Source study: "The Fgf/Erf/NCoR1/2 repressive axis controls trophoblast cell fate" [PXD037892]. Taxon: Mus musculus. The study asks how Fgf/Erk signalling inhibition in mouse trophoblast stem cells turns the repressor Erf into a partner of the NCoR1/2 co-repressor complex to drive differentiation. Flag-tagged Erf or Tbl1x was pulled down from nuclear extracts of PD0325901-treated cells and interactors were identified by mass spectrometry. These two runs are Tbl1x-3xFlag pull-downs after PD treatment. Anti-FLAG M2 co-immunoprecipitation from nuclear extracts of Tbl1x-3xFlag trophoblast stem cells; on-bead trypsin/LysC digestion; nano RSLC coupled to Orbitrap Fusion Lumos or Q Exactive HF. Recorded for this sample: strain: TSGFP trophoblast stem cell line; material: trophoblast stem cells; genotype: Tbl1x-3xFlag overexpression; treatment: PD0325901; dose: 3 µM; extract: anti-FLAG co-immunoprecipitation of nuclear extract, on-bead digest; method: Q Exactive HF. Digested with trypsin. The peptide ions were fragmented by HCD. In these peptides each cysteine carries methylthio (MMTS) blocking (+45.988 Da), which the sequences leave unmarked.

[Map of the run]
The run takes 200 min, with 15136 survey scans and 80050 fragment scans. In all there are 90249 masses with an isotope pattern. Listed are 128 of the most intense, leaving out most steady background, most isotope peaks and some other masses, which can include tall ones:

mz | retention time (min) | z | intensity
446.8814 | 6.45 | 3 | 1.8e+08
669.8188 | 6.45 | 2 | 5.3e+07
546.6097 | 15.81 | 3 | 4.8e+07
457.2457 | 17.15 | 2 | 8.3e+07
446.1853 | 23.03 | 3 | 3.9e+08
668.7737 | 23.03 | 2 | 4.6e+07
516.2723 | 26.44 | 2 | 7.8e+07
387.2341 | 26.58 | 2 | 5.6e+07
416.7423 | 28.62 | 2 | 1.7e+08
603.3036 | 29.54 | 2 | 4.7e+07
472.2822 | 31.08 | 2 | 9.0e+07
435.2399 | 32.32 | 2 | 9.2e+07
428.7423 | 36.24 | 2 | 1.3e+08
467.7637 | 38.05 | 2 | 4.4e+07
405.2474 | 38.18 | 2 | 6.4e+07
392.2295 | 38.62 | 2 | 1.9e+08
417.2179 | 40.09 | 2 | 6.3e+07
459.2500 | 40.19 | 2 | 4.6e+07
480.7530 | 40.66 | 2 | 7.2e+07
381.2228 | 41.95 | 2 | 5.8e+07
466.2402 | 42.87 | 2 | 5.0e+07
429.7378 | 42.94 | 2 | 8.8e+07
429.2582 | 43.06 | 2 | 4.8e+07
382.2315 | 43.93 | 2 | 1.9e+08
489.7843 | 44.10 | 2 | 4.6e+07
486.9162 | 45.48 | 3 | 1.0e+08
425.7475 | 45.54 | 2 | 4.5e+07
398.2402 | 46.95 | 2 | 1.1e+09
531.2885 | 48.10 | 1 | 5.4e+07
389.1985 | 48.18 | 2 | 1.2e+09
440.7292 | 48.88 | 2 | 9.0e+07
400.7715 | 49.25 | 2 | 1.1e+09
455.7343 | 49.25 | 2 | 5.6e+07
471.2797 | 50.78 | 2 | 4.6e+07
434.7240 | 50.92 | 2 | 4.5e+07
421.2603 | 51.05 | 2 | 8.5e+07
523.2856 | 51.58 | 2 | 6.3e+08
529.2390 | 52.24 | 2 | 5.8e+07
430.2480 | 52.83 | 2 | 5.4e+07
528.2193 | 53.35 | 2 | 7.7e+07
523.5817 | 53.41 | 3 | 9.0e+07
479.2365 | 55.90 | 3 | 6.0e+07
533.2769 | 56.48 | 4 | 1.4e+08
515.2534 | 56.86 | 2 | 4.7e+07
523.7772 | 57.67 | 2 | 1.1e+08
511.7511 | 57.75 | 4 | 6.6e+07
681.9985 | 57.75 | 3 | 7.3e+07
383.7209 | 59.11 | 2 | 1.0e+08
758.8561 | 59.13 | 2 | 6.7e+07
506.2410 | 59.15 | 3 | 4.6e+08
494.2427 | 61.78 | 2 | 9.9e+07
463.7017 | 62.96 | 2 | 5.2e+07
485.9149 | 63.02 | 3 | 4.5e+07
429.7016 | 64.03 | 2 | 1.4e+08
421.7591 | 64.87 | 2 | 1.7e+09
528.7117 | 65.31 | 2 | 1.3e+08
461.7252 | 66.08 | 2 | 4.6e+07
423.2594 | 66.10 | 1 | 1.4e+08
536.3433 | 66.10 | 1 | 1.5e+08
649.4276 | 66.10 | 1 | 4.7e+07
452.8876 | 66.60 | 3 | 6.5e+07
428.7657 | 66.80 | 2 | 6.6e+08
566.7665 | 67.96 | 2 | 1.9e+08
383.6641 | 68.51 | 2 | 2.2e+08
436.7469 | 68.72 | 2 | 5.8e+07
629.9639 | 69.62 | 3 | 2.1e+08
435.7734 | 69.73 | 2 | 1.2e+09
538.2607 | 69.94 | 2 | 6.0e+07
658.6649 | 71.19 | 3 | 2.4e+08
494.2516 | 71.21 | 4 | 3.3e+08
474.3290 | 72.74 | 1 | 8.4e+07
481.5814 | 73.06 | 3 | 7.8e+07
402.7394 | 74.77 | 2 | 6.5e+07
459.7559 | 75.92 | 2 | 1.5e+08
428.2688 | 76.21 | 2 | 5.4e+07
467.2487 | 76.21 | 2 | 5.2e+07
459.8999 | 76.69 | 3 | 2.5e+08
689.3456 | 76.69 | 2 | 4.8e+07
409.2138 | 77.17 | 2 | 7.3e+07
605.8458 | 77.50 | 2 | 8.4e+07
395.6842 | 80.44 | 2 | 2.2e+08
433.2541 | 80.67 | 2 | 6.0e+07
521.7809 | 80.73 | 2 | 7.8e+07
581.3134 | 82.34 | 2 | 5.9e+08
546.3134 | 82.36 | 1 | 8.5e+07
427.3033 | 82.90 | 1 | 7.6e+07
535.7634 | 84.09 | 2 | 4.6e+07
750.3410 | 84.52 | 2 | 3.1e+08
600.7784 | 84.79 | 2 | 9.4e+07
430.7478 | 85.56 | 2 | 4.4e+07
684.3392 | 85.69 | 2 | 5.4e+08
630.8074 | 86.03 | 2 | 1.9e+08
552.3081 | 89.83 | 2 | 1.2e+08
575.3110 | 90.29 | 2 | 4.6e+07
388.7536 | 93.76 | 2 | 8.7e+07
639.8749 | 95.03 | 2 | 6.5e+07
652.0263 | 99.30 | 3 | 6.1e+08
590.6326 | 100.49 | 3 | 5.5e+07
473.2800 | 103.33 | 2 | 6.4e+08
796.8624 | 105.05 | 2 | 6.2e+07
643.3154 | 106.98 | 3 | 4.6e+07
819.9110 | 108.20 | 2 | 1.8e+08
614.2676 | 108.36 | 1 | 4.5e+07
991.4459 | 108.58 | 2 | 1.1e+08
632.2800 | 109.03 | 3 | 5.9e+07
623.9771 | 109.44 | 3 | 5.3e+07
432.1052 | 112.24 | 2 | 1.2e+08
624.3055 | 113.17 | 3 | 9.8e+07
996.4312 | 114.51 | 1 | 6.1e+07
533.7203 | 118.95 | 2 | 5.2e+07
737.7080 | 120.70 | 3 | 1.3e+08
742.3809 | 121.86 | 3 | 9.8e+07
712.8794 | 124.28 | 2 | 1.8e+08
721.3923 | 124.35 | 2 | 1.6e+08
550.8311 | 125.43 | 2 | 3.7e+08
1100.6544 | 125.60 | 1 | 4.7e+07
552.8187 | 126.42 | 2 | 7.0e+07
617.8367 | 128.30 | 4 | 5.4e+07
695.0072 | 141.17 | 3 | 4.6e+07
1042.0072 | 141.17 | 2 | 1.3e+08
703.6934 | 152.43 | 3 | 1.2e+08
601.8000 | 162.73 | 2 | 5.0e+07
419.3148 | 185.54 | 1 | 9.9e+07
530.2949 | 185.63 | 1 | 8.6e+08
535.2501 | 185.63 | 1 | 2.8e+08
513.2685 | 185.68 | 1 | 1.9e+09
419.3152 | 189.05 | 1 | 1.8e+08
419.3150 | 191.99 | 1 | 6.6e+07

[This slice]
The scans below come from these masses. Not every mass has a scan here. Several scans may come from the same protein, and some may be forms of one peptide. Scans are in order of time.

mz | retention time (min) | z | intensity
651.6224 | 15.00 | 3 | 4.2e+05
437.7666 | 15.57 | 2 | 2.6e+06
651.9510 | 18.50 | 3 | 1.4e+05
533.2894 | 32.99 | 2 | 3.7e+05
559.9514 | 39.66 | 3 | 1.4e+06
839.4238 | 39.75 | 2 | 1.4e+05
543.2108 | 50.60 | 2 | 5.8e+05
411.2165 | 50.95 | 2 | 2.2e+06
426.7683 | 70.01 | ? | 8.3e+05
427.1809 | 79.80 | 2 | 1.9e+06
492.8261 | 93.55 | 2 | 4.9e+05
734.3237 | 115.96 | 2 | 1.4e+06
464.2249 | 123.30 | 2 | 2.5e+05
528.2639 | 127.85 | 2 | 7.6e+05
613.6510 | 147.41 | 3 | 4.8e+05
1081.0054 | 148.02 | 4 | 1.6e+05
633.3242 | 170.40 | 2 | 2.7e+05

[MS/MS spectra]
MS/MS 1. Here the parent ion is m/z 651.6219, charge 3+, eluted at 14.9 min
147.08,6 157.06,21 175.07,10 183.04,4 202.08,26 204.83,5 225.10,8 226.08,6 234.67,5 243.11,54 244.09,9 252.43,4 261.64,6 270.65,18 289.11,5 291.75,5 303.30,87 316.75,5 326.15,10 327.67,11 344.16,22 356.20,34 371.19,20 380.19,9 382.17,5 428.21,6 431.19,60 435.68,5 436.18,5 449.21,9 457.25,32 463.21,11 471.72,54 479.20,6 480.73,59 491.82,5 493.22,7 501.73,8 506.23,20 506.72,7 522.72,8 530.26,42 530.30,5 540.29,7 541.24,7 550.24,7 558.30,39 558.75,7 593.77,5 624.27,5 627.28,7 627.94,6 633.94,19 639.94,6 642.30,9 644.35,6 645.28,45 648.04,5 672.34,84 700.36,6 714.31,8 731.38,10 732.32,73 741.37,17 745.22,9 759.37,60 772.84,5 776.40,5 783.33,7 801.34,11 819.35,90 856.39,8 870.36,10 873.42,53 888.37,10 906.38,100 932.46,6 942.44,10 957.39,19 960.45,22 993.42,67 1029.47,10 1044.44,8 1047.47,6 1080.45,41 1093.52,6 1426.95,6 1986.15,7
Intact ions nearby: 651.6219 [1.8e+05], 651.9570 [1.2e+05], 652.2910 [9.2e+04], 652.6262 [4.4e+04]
Peak assignments: 243.11 y2, 344.16 y3, 431.19 y4, 530.26 y5, 645.28 y6, 732.32 y7, 819.35 y8, 906.38 y9, 993.42 y10, 1080.45 y11, 356.20 b3, 457.25 b4, 558.30 b5, 672.34 b6, 759.37 b7, 380.19 b7²⁺, 873.42 b8, 960.45 b9, 480.73 b9²⁺, 1047.47 b10, 225.10 y2-H2O, 326.15 y3-H2O, 627.28 y6-H2O, 714.31 y7-H2O, 801.34 y8-H2O, 888.37 y9-H2O, 540.29 b5-H2O, 270.65 b5-H2O²⁺, 327.67 b6-H2O²⁺, 741.37 b7-H2O, 371.19 b7-H2O²⁺, 856.39 b8-NH3, 428.21 b8-H2O²⁺, 942.44 b9-H2O, 471.72 b9-H2O²⁺, 1029.47 b10-H2O, 558.75 b11-H2O²⁺, 644.35 a6, 731.38 a7, 932.46 a9, 147.08 int SS-CO, 157.06 int SS-H2O, 175.07 int SS, 202.08 int NS, 289.11 int SNS
Peptide candidates:
1. RAQTTNSNSSSSSDVSTHS (confidence 99%)

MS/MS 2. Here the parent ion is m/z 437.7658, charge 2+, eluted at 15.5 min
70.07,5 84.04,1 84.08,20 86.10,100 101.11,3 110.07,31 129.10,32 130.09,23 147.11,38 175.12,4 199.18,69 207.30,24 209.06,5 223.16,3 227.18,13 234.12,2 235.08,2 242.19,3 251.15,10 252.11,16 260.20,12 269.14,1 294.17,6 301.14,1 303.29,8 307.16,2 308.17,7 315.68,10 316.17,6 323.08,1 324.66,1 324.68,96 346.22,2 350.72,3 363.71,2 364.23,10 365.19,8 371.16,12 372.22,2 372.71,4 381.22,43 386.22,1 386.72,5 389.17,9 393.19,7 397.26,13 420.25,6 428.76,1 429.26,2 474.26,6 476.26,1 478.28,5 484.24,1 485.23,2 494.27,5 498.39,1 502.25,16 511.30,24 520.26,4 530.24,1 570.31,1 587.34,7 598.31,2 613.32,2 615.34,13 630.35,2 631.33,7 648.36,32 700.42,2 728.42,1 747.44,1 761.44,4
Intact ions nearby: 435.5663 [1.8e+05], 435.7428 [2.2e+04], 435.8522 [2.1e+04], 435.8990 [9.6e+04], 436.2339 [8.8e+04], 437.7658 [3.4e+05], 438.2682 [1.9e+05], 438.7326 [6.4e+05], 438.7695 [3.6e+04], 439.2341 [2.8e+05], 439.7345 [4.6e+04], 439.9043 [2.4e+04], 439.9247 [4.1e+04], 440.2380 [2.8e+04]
Peak assignments: 147.11 y1, 260.20 y2, 397.26 y3, 511.30 y4, 648.36 y5, 324.68 y5²⁺, 761.44 y6, 381.22 y6²⁺, 227.18 b2, 364.23 b3, 478.28 b4, 615.34 b5, 308.17 b5²⁺, 728.42 b6, 129.10 y1-H2O, 130.09 y1-NH3, 242.19 y2-H2O, 494.27 y4-NH3, 631.33 y5-NH3, 316.17 y5-NH3²⁺, 372.71 y6-NH3²⁺, 346.22 b3-H2O, 598.31 b5-NH3, 199.18 a2, 587.34 a5, 700.42 a6, 428.76 precursor-H2O²⁺, 429.26 precursor-NH3²⁺, 223.16 int LH-CO, 251.15 int LH, 252.11 int HN, 365.19 int LHN, 389.17 int HNH, 502.25 int LHNH, 84.08 immonium K-NH3, 86.10 immonium L/I, 101.11 immonium K, 110.07 immonium H
Peptide candidates:
1. LLHNHLK (confidence 99%)

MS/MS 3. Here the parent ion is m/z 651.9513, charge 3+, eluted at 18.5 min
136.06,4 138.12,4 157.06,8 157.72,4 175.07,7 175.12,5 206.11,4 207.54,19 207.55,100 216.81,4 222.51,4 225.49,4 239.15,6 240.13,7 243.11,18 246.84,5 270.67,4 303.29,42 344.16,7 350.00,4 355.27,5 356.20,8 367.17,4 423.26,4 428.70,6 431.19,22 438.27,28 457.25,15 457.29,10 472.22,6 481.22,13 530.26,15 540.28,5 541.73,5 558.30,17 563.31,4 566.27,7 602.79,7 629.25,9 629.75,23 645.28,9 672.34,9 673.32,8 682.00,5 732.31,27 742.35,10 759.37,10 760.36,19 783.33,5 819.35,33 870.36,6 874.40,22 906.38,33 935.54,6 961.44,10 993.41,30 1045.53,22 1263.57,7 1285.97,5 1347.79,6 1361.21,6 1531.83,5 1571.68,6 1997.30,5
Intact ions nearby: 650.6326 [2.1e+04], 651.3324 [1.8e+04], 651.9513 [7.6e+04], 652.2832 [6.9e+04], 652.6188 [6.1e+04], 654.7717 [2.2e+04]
Compared with scan 1, this peptide measures about 0.99 Da heavier. Recurring here: scan 1's y3, y4, y5, y6, y7, y8, y9 and y10. Moved by the same mass, divided by the ion's charge: that scan's b6 to 673.32, b7 to 760.36, b8 to 874.40, b9 to 961.44, b9²⁺ to 481.22.
Peak assignments: 243.11 y2, 344.16 y3, 431.19 y4, 530.26 y5, 645.28 y6, 732.31 y7, 819.35 y8, 906.38 y9, 993.41 y10, 356.20 b3, 457.25 b4, 558.30 b5, 673.32 b6, 760.36 b7, 874.40 b8, 961.44 b9, 481.22 b9²⁺, 540.28 b5-H2O, 742.35 b7-H2O, 428.70 b8-H2O²⁺, 472.22 b9-H2O²⁺, 157.06 int SS-H2O, 175.07 int SS
Peptide candidates:
1. RAQTTN[Deamidated]SNSSSSSDVSTHS (confidence 90%)
2. RAQTTNSN[Deamidated]SSSSSDVSTHS (confidence 5%)
Localization is not certain.

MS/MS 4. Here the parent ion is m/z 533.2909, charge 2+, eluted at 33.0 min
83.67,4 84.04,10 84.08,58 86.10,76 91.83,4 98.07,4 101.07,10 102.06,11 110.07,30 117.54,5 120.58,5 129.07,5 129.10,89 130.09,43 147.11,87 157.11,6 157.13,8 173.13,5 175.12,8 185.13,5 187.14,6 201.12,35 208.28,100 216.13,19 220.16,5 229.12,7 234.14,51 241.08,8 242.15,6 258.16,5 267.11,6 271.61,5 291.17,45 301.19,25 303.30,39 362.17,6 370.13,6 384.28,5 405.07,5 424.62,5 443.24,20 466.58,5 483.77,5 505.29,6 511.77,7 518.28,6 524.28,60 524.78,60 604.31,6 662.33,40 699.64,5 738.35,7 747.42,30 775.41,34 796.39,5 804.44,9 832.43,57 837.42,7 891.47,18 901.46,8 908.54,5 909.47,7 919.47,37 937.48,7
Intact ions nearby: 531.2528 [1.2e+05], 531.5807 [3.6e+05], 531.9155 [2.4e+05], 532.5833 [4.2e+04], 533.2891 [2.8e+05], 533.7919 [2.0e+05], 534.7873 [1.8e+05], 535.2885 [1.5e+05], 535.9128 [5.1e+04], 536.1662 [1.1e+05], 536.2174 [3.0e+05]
Peak assignments: 147.11 y1, 234.14 y2, 291.17 y3, 796.39 y8, 909.47 y9, 662.33 b6, 775.41 b7, 832.43 b8, 919.47 b9, 129.10 y1-H2O, 130.09 y1-NH3, 216.13 y2-H2O, 901.46 b9-H2O, 747.42 a7, 804.44 a8, 891.47 a9, 524.28 precursor-H2O²⁺, 173.13 int SL-CO, 201.12 int SL, 84.08 immonium K-NH3, 86.10 immonium L/I, 524.78 precursor-H2O²⁺ M+1
Peptide candidates:
1. RLMSSSLGSK (confidence 99%)

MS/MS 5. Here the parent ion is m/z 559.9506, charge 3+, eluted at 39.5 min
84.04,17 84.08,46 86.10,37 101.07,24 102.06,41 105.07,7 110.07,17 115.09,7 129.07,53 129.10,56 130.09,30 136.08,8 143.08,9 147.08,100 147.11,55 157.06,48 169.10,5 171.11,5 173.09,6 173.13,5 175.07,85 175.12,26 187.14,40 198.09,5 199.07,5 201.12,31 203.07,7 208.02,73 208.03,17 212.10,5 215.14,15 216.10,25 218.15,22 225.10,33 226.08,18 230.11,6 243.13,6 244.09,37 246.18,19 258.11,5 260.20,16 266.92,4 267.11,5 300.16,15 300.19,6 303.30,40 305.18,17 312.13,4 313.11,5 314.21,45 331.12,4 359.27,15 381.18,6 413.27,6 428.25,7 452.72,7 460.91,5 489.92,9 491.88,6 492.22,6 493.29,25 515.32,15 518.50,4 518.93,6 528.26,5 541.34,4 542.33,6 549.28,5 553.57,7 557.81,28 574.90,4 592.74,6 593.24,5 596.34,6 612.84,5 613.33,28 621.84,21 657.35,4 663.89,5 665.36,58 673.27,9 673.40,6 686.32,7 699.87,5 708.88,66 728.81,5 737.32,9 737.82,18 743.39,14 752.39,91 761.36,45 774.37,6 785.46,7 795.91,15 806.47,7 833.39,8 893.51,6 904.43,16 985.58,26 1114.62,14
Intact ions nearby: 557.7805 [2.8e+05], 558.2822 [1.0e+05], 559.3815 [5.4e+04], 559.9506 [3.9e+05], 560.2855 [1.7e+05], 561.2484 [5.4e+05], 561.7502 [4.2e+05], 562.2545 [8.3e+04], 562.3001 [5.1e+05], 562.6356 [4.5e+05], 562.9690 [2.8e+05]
Peak assignments: 147.11 y1, 218.15 y2, 305.18 y3, 515.32 y5, 785.46 y7, 985.58 y9, 493.29 y9²⁺, 1114.62 y10, 557.81 y10²⁺, 621.84 y11²⁺, 665.36 y12²⁺, 708.88 y13²⁺, 752.39 y14²⁺, 795.91 y15²⁺, 175.07 b2, 129.10 y1-H2O, 130.09 y1-NH3, 201.12 y2-NH3, 612.84 y11-H2O²⁺, 613.33 y11-NH3²⁺, 699.87 y13-H2O²⁺, 743.39 y14-H2O²⁺, 157.06 b2-H2O, 244.09 b3-H2O, 331.12 b4-H2O, 147.08 a2, 198.09 int SQ-H2O, 216.10 int SQ, 230.11 int QE-CO, 258.11 int QE, 84.04 immonium E-H2O, 84.08 immonium K-NH3, 86.10 immonium L/I, 101.07 immonium Q, 102.06 immonium E
Peptide candidates:
1. SSSSSQESLNRPLSAK (confidence 99%)
Further peaks fit a co-eluting peptide: SHSPLPAPPSK (2+, m/z 559.30): 225.10 b2, 312.13 b3, 428.25 y4, 596.34 y6, 806.47 y8, 893.51 y9

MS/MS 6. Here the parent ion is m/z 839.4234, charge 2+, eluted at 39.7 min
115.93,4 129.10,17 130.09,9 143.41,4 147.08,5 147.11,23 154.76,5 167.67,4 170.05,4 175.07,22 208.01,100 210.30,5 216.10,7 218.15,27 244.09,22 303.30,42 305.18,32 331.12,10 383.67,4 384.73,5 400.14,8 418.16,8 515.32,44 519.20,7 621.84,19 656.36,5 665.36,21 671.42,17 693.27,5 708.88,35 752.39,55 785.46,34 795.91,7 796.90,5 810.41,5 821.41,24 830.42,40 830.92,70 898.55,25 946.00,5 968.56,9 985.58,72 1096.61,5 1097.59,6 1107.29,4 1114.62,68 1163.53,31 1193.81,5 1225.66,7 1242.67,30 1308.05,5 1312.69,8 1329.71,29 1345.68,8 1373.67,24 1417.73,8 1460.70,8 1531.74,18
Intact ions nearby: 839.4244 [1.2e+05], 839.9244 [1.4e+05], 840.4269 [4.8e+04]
The same neutral mass as scan 5, at another charge and at about the same time. Shared peaks include that scan's y7, y9, y10, y11²⁺, y12²⁺, y13²⁺, y14²⁺ and y15²⁺.
Peak assignments: 147.11 y1, 218.15 y2, 305.18 y3, 515.32 y5, 671.42 y6, 785.46 y7, 898.55 y8, 985.58 y9, 1114.62 y10, 1242.67 y11, 621.84 y11²⁺, 1329.71 y12, 665.36 y12²⁺, 708.88 y13²⁺, 752.39 y14²⁺, 795.91 y15²⁺, 175.07 b2, 693.27 b7, 1163.53 b11, 1373.67 b13, 1460.70 b14, 1531.74 b15, 129.10 y1-H2O, 130.09 y1-NH3, 1096.61 y10-H2O, 1097.59 y10-NH3, 1225.66 y11-NH3, 1312.69 y12-NH3, 656.36 y12-H2O²⁺, 244.09 b3-H2O, 331.12 b4-H2O, 418.16 b5-H2O, 147.08 a2, 830.42 precursor-H2O²⁺, 830.92 precursor-NH3²⁺, 216.10 int SQ
Peptide candidates:
1. SSSSSQESLNRPLSAK (confidence 99%)

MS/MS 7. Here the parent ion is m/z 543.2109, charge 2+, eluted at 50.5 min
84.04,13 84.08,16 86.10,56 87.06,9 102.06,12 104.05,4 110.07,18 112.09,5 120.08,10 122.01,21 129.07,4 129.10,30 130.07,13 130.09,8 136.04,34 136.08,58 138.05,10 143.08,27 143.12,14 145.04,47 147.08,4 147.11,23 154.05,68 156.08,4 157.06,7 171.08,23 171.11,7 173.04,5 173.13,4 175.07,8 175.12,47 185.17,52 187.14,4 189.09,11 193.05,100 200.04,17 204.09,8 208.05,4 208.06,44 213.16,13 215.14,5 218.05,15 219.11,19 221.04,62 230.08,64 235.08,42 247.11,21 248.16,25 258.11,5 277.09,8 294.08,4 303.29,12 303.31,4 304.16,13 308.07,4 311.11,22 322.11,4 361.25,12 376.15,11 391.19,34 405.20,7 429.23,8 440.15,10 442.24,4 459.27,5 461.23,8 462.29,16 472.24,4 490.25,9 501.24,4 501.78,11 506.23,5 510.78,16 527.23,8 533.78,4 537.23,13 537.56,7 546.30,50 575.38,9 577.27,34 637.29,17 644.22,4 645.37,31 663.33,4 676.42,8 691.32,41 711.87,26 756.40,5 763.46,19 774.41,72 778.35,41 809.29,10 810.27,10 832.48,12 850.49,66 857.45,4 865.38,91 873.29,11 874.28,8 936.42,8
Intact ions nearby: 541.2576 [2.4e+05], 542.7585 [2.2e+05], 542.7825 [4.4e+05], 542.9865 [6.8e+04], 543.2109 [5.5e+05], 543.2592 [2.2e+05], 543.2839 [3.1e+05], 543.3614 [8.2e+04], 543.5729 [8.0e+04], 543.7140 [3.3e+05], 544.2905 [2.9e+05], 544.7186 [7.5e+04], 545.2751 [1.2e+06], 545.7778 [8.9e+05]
Peak assignments: 175.12 y1, 304.16 y2, 391.19 y3, 577.27 y4, 691.32 y5, 778.35 y6, 865.38 y7, 936.42 y8, 221.04 b2, 308.07 b3, 122.01 a1, 193.05 a2, 84.04 immonium E-H2O, 87.06 immonium N, 102.06 immonium E, 112.09 immonium R-NH3
Peptide candidates:
1. CASSNWSER (confidence 99%)

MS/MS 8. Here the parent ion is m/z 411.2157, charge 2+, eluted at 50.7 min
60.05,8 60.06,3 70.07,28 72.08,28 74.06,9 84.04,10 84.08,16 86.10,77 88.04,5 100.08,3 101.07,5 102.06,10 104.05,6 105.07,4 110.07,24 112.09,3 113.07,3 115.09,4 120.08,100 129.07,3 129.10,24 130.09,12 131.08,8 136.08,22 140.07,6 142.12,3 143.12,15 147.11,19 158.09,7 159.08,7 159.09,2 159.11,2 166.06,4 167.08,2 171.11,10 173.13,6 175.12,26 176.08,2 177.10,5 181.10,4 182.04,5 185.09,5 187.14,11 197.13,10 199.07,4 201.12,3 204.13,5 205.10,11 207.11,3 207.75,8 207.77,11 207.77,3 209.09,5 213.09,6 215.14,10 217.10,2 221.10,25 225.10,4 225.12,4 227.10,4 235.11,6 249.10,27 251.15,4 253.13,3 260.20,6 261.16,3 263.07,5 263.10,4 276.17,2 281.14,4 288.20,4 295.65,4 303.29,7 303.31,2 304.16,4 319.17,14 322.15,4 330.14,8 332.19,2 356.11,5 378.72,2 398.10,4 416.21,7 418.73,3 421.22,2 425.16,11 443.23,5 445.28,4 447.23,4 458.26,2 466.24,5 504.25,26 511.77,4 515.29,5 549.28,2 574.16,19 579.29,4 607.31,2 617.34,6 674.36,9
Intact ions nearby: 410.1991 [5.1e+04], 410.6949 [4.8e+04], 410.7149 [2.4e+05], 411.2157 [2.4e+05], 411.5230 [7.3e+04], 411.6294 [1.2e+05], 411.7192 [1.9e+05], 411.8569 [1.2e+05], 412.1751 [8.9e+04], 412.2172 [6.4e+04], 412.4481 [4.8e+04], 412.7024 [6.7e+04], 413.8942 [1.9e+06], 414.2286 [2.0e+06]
Peak assignments: 175.12 y1, 319.17 y3, 447.23 y4, 504.25 y5, 617.34 y6, 674.36 y7, 205.10 b2, 158.09 y1-NH3, 177.10 a2, 330.14 int GQSG, 60.05 immonium S, 84.04 immonium Q-NH3, 86.10 immonium L/I, 101.07 immonium Q, 112.09 immonium R-NH3, 120.08 immonium F
Peptide candidates:
1. FGLGQSGR (confidence 99%)

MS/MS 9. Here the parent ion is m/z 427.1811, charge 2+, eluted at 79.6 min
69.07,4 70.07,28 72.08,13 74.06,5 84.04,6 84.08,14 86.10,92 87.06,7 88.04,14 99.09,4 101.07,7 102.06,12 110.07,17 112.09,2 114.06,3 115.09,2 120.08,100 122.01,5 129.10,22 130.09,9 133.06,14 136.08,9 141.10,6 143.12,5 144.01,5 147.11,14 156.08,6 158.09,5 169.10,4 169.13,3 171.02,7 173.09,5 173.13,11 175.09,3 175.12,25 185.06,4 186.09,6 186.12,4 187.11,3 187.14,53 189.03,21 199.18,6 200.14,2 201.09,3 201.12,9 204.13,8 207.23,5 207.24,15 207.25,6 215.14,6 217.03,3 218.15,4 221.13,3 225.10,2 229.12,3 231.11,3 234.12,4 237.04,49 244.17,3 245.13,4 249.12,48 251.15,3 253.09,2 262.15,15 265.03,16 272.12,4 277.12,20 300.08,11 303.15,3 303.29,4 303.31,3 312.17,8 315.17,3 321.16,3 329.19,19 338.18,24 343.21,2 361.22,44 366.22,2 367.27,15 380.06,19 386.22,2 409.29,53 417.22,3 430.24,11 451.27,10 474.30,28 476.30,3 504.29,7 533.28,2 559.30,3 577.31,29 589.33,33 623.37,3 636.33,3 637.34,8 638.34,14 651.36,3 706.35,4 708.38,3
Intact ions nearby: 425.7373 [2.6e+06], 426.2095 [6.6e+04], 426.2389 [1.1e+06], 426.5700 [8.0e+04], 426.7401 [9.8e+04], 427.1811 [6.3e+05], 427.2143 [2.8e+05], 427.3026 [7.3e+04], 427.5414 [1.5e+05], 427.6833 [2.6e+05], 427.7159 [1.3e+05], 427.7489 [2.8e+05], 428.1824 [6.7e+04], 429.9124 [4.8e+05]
Peak assignments: 175.12 y1, 262.15 y2, 361.22 y3, 474.30 y4, 589.33 y5, 265.03 b2, 380.06 b3, 158.09 y1-NH3, 245.13 y2-NH3, 343.21 y3-H2O, 88.04 a1, 237.04 a2, 72.08 immonium V, 86.10 immonium L/I, 112.09 immonium R-NH3
Peptide candidates:
1. DCDIVSR (confidence 95%)

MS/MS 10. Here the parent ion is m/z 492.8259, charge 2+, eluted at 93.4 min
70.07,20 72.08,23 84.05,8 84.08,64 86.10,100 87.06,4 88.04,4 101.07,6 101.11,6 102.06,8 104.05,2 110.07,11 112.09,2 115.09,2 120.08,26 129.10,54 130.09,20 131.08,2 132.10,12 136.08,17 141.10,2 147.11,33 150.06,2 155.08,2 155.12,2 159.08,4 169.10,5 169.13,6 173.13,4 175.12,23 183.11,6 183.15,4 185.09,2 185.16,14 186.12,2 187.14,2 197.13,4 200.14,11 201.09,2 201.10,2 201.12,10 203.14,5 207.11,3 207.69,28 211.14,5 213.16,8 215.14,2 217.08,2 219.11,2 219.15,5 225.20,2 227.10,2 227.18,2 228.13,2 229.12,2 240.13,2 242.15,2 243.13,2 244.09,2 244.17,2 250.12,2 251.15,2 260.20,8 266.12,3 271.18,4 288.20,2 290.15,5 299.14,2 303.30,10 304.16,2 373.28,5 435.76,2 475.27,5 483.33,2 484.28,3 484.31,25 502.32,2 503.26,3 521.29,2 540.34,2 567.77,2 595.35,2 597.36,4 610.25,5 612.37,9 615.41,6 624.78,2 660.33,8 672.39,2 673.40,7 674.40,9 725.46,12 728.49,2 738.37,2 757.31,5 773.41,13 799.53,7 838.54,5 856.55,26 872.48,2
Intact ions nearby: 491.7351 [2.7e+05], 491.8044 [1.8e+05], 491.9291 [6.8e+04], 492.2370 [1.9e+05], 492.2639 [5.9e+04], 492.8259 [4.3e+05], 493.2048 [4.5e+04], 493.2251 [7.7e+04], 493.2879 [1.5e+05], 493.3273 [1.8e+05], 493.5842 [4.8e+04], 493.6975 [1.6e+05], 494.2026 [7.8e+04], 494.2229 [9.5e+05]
Peak assignments: 147.11 y1, 260.20 y2, 373.28 y3, 502.32 y4, 615.41 y5, 728.49 y6, 799.53 y7, 856.55 y8, 186.12 b2, 483.33 b5, 612.37 b6, 725.46 b7, 838.54 b8, 129.10 y1-H2O, 130.09 y1-NH3, 169.10 b2-NH3, 240.13 b3-NH3, 595.35 b6-NH3, 101.11 a1, 484.31 precursor-NH3²⁺, 242.15 int GAL, 84.05 immonium E-H2O, 84.08 immonium K-NH3, 86.10 immonium L/I, 102.06 immonium E
Peptide candidates:
1. KGALLELLK (confidence 99%)

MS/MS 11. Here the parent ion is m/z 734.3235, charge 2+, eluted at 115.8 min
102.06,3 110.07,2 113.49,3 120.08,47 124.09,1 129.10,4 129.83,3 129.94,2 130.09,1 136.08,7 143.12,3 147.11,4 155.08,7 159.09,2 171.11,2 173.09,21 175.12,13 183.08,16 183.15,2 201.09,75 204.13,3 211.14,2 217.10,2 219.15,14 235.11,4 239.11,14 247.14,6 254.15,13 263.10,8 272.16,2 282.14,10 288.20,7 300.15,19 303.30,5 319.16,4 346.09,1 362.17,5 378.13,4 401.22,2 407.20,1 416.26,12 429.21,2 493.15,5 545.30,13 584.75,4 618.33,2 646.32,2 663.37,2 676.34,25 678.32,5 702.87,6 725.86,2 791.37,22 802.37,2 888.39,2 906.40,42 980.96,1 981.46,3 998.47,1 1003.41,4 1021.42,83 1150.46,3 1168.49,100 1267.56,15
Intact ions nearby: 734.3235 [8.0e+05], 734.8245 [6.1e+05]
Peak assignments: 175.12 y1, 288.20 y2, 416.26 y3, 545.30 y4, 676.34 y5, 791.37 y6, 906.40 y7, 1021.42 y8, 1168.49 y9, 584.75 y9²⁺, 1267.56 y10, 201.09 b2, 300.15 b3, 888.39 y7-H2O, 1003.41 y8-H2O, 183.08 b2-H2O, 282.14 b3-H2O, 429.21 b4-H2O, 102.06 a1, 173.09 a2, 272.16 a3, 143.12 int AV-CO, 171.11 int AV, 219.15 int VF-CO, 235.11 int FD-CO, 247.14 int VF, 263.10 int FD, 346.09 int DDD, 362.17 int VFD, 378.13 int FDD, 493.15 int FDDD, 120.08 immonium F
Peptide candidates:
1. EAVFDDDMEQLR (confidence 99%)

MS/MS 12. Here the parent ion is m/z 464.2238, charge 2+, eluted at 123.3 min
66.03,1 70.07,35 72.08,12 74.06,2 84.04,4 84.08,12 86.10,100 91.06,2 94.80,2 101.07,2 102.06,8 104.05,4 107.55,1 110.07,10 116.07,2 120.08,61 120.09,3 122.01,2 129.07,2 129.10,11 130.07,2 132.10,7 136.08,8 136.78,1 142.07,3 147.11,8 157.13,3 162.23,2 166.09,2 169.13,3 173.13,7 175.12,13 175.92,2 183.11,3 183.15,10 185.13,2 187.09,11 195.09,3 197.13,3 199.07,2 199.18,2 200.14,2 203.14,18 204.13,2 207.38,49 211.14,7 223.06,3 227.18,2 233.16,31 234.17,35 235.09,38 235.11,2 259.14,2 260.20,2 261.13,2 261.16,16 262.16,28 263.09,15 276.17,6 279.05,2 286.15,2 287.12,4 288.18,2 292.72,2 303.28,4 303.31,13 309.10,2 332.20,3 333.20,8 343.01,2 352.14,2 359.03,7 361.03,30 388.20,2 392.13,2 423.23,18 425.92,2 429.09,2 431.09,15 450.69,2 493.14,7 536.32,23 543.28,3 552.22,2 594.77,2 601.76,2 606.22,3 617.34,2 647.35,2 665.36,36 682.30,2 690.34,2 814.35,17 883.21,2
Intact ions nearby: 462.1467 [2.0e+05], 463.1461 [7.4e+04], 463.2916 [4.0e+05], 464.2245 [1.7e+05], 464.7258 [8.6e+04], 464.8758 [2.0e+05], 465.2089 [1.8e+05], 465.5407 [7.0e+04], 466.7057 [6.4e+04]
Peak assignments: 175.12 y1, 276.17 y2, 423.23 y3, 536.32 y4, 665.36 y5, 814.35 y6, 263.09 b2, 392.13 b3, 259.14 y2-NH3, 647.35 y5-H2O, 235.09 a2, 74.06 immonium T, 84.04 immonium E-H2O, 86.10 immonium L/I, 102.06 immonium E, 120.08 immonium F
Peptide candidates:
1. LCEIFTR (confidence 99%)

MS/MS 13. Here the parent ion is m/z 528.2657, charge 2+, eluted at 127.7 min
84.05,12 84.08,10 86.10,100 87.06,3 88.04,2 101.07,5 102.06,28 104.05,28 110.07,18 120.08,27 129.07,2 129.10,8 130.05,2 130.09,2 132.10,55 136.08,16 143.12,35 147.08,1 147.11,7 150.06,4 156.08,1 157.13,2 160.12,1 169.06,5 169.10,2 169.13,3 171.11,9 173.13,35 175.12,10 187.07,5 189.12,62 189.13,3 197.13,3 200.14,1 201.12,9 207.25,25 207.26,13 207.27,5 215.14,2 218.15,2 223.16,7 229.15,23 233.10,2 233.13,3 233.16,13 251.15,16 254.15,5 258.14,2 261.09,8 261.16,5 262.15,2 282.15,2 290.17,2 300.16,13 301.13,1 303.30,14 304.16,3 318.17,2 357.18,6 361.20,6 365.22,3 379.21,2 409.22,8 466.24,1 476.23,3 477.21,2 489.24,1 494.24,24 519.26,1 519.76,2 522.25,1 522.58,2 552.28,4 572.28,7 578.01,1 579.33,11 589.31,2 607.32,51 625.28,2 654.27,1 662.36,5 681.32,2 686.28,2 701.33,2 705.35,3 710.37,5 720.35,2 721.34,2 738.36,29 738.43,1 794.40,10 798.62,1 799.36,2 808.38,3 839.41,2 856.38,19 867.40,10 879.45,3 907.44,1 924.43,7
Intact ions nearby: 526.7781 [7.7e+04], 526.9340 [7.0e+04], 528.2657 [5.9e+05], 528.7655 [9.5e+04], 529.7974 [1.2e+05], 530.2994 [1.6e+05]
Peak assignments: no ion series assigned
Peptide candidates: unidentified

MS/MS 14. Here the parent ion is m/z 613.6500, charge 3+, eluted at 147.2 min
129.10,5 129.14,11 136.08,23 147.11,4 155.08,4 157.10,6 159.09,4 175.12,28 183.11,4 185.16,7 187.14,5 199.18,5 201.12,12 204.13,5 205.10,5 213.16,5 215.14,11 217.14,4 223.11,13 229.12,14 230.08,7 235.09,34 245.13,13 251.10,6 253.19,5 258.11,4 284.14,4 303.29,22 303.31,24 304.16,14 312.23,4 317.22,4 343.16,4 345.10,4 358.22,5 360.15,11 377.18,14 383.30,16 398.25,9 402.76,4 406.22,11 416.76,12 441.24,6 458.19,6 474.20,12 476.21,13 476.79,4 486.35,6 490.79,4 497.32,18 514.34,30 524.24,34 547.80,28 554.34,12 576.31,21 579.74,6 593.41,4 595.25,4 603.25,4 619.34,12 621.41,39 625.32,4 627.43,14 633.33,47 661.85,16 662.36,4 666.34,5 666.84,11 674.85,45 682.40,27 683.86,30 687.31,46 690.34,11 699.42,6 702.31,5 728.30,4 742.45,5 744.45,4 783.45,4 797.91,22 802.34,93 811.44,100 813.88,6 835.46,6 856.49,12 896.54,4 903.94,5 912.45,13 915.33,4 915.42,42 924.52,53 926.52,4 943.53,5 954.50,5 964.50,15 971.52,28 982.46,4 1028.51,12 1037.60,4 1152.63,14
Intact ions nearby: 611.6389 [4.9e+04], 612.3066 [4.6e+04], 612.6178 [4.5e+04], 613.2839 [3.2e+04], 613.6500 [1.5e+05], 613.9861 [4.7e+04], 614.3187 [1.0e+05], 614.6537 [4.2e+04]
Peak assignments: 175.12 y1, 377.18 y3, 524.24 y4, 687.31 y5, 802.34 y6, 915.42 y7, 1028.51 y8, 398.25 b3, 497.32 b4, 554.34 b5, 682.40 b6, 811.44 b7, 406.22 b7²⁺, 924.52 b8, 1037.60 b9, 1152.63 b10, 360.15 y3-NH3, 783.45 a7, 136.08 immonium Y
Peptide candidates:
1. RLQVGQELIDYFSDR (confidence 99%)

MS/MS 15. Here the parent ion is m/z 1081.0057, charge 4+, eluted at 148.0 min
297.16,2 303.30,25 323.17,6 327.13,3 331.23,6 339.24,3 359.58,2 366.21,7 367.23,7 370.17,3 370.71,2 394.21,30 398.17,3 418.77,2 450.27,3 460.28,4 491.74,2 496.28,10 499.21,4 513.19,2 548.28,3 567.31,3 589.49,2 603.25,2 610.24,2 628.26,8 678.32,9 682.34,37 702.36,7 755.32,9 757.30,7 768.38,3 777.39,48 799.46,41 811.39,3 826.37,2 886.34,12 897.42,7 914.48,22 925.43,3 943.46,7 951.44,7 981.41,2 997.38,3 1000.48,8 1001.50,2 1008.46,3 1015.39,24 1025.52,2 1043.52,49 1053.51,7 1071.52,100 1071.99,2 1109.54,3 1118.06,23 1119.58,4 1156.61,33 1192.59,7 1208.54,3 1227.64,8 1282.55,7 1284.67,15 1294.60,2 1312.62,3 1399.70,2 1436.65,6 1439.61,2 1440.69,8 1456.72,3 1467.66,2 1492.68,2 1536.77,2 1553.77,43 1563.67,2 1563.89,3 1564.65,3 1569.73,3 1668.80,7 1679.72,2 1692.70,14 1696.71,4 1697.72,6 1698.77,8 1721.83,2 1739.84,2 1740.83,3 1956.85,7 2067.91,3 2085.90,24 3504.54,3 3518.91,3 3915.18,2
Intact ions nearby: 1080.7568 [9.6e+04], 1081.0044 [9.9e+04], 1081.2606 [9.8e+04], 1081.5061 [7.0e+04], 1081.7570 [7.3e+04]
Peak assignments: no ion series assigned
Peptide candidates: no peptide assigned

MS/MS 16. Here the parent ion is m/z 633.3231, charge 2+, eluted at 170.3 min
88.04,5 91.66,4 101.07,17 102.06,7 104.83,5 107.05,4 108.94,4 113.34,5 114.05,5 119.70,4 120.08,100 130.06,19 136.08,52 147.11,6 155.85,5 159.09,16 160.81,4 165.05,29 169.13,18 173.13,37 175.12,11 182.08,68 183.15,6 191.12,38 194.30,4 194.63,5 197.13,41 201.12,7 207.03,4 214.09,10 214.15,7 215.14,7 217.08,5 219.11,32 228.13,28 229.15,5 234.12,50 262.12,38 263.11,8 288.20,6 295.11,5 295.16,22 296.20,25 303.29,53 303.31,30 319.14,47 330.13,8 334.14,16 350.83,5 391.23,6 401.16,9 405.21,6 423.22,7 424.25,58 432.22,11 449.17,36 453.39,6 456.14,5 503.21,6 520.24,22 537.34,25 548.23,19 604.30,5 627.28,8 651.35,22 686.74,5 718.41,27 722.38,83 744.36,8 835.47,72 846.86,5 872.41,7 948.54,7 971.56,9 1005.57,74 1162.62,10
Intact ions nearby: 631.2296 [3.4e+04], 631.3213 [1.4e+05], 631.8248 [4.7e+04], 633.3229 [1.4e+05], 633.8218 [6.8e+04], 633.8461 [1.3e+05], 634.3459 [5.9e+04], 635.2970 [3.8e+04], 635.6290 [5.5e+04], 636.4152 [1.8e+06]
Peak assignments: 182.08 y1, 295.16 y2, 423.22 y3, 718.41 y6, 219.11 b2, 334.14 b3, 449.17 b4, 548.23 b5, 744.36 b7, 405.21 y3-H2O, 627.28 b6-H2O, 191.12 a2, 520.24 a5, 296.20 int VPV, 330.13 int DDV, 424.25 int PVVQ, 537.34 int PVVQI, 88.04 immonium D, 101.07 immonium Q, 120.08 immonium F, 136.08 immonium Y
Peptide candidates:
1. AFDDVPVVQIY (confidence 99%)

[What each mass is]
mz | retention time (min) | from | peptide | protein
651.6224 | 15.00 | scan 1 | RAQTTNSNSSSSSDVSTHS | Clasp1
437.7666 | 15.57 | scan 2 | LLHNHLK | Clasp1
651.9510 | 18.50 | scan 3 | RAQTTN[Deamidated]SNSSSSSDVSTHS (site uncertain) | Clasp1
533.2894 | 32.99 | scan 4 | RLMSSSLGSK | Clasp1
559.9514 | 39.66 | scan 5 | SSSSSQESLNRPLSAK | Clasp1
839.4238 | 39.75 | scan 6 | SSSSSQESLNRPLSAK | Clasp1
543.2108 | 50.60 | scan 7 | CASSNWSER | Clasp1 (or a close relative)
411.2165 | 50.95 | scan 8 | FGLGQSGR | Clasp1
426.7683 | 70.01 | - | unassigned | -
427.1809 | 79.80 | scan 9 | DCDIVSR | Clasp1
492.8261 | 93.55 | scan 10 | KGALLELLK | Clasp1
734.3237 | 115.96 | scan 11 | EAVFDDDMEQLR | Clasp1
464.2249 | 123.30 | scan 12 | LCEIFTR | Clasp1 (or a close relative)
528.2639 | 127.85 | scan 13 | unassigned | -
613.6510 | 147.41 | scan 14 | RLQVGQELIDYFSDR | Clasp1
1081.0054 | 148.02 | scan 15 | unassigned | -
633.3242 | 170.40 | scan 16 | AFDDVPVVQIY | Clasp1

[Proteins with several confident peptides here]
- Scans 1, 2, 3, 4, 5, 6, 7, 8, 9, 10, 11, 12, 14 and 16: 12 peptides of CLIP-associating protein 1 (Clasp1, Q80TV8). These scans cover residues 20-34, 277-286, 305-315, 555-570, 773-780, 861-869, 894-900, 1073-1079, 1208-1214, 1280-1291, 1319-1327 and 1517-1535 of its 1535 residues. 2 of the peptides could also come from a close relative.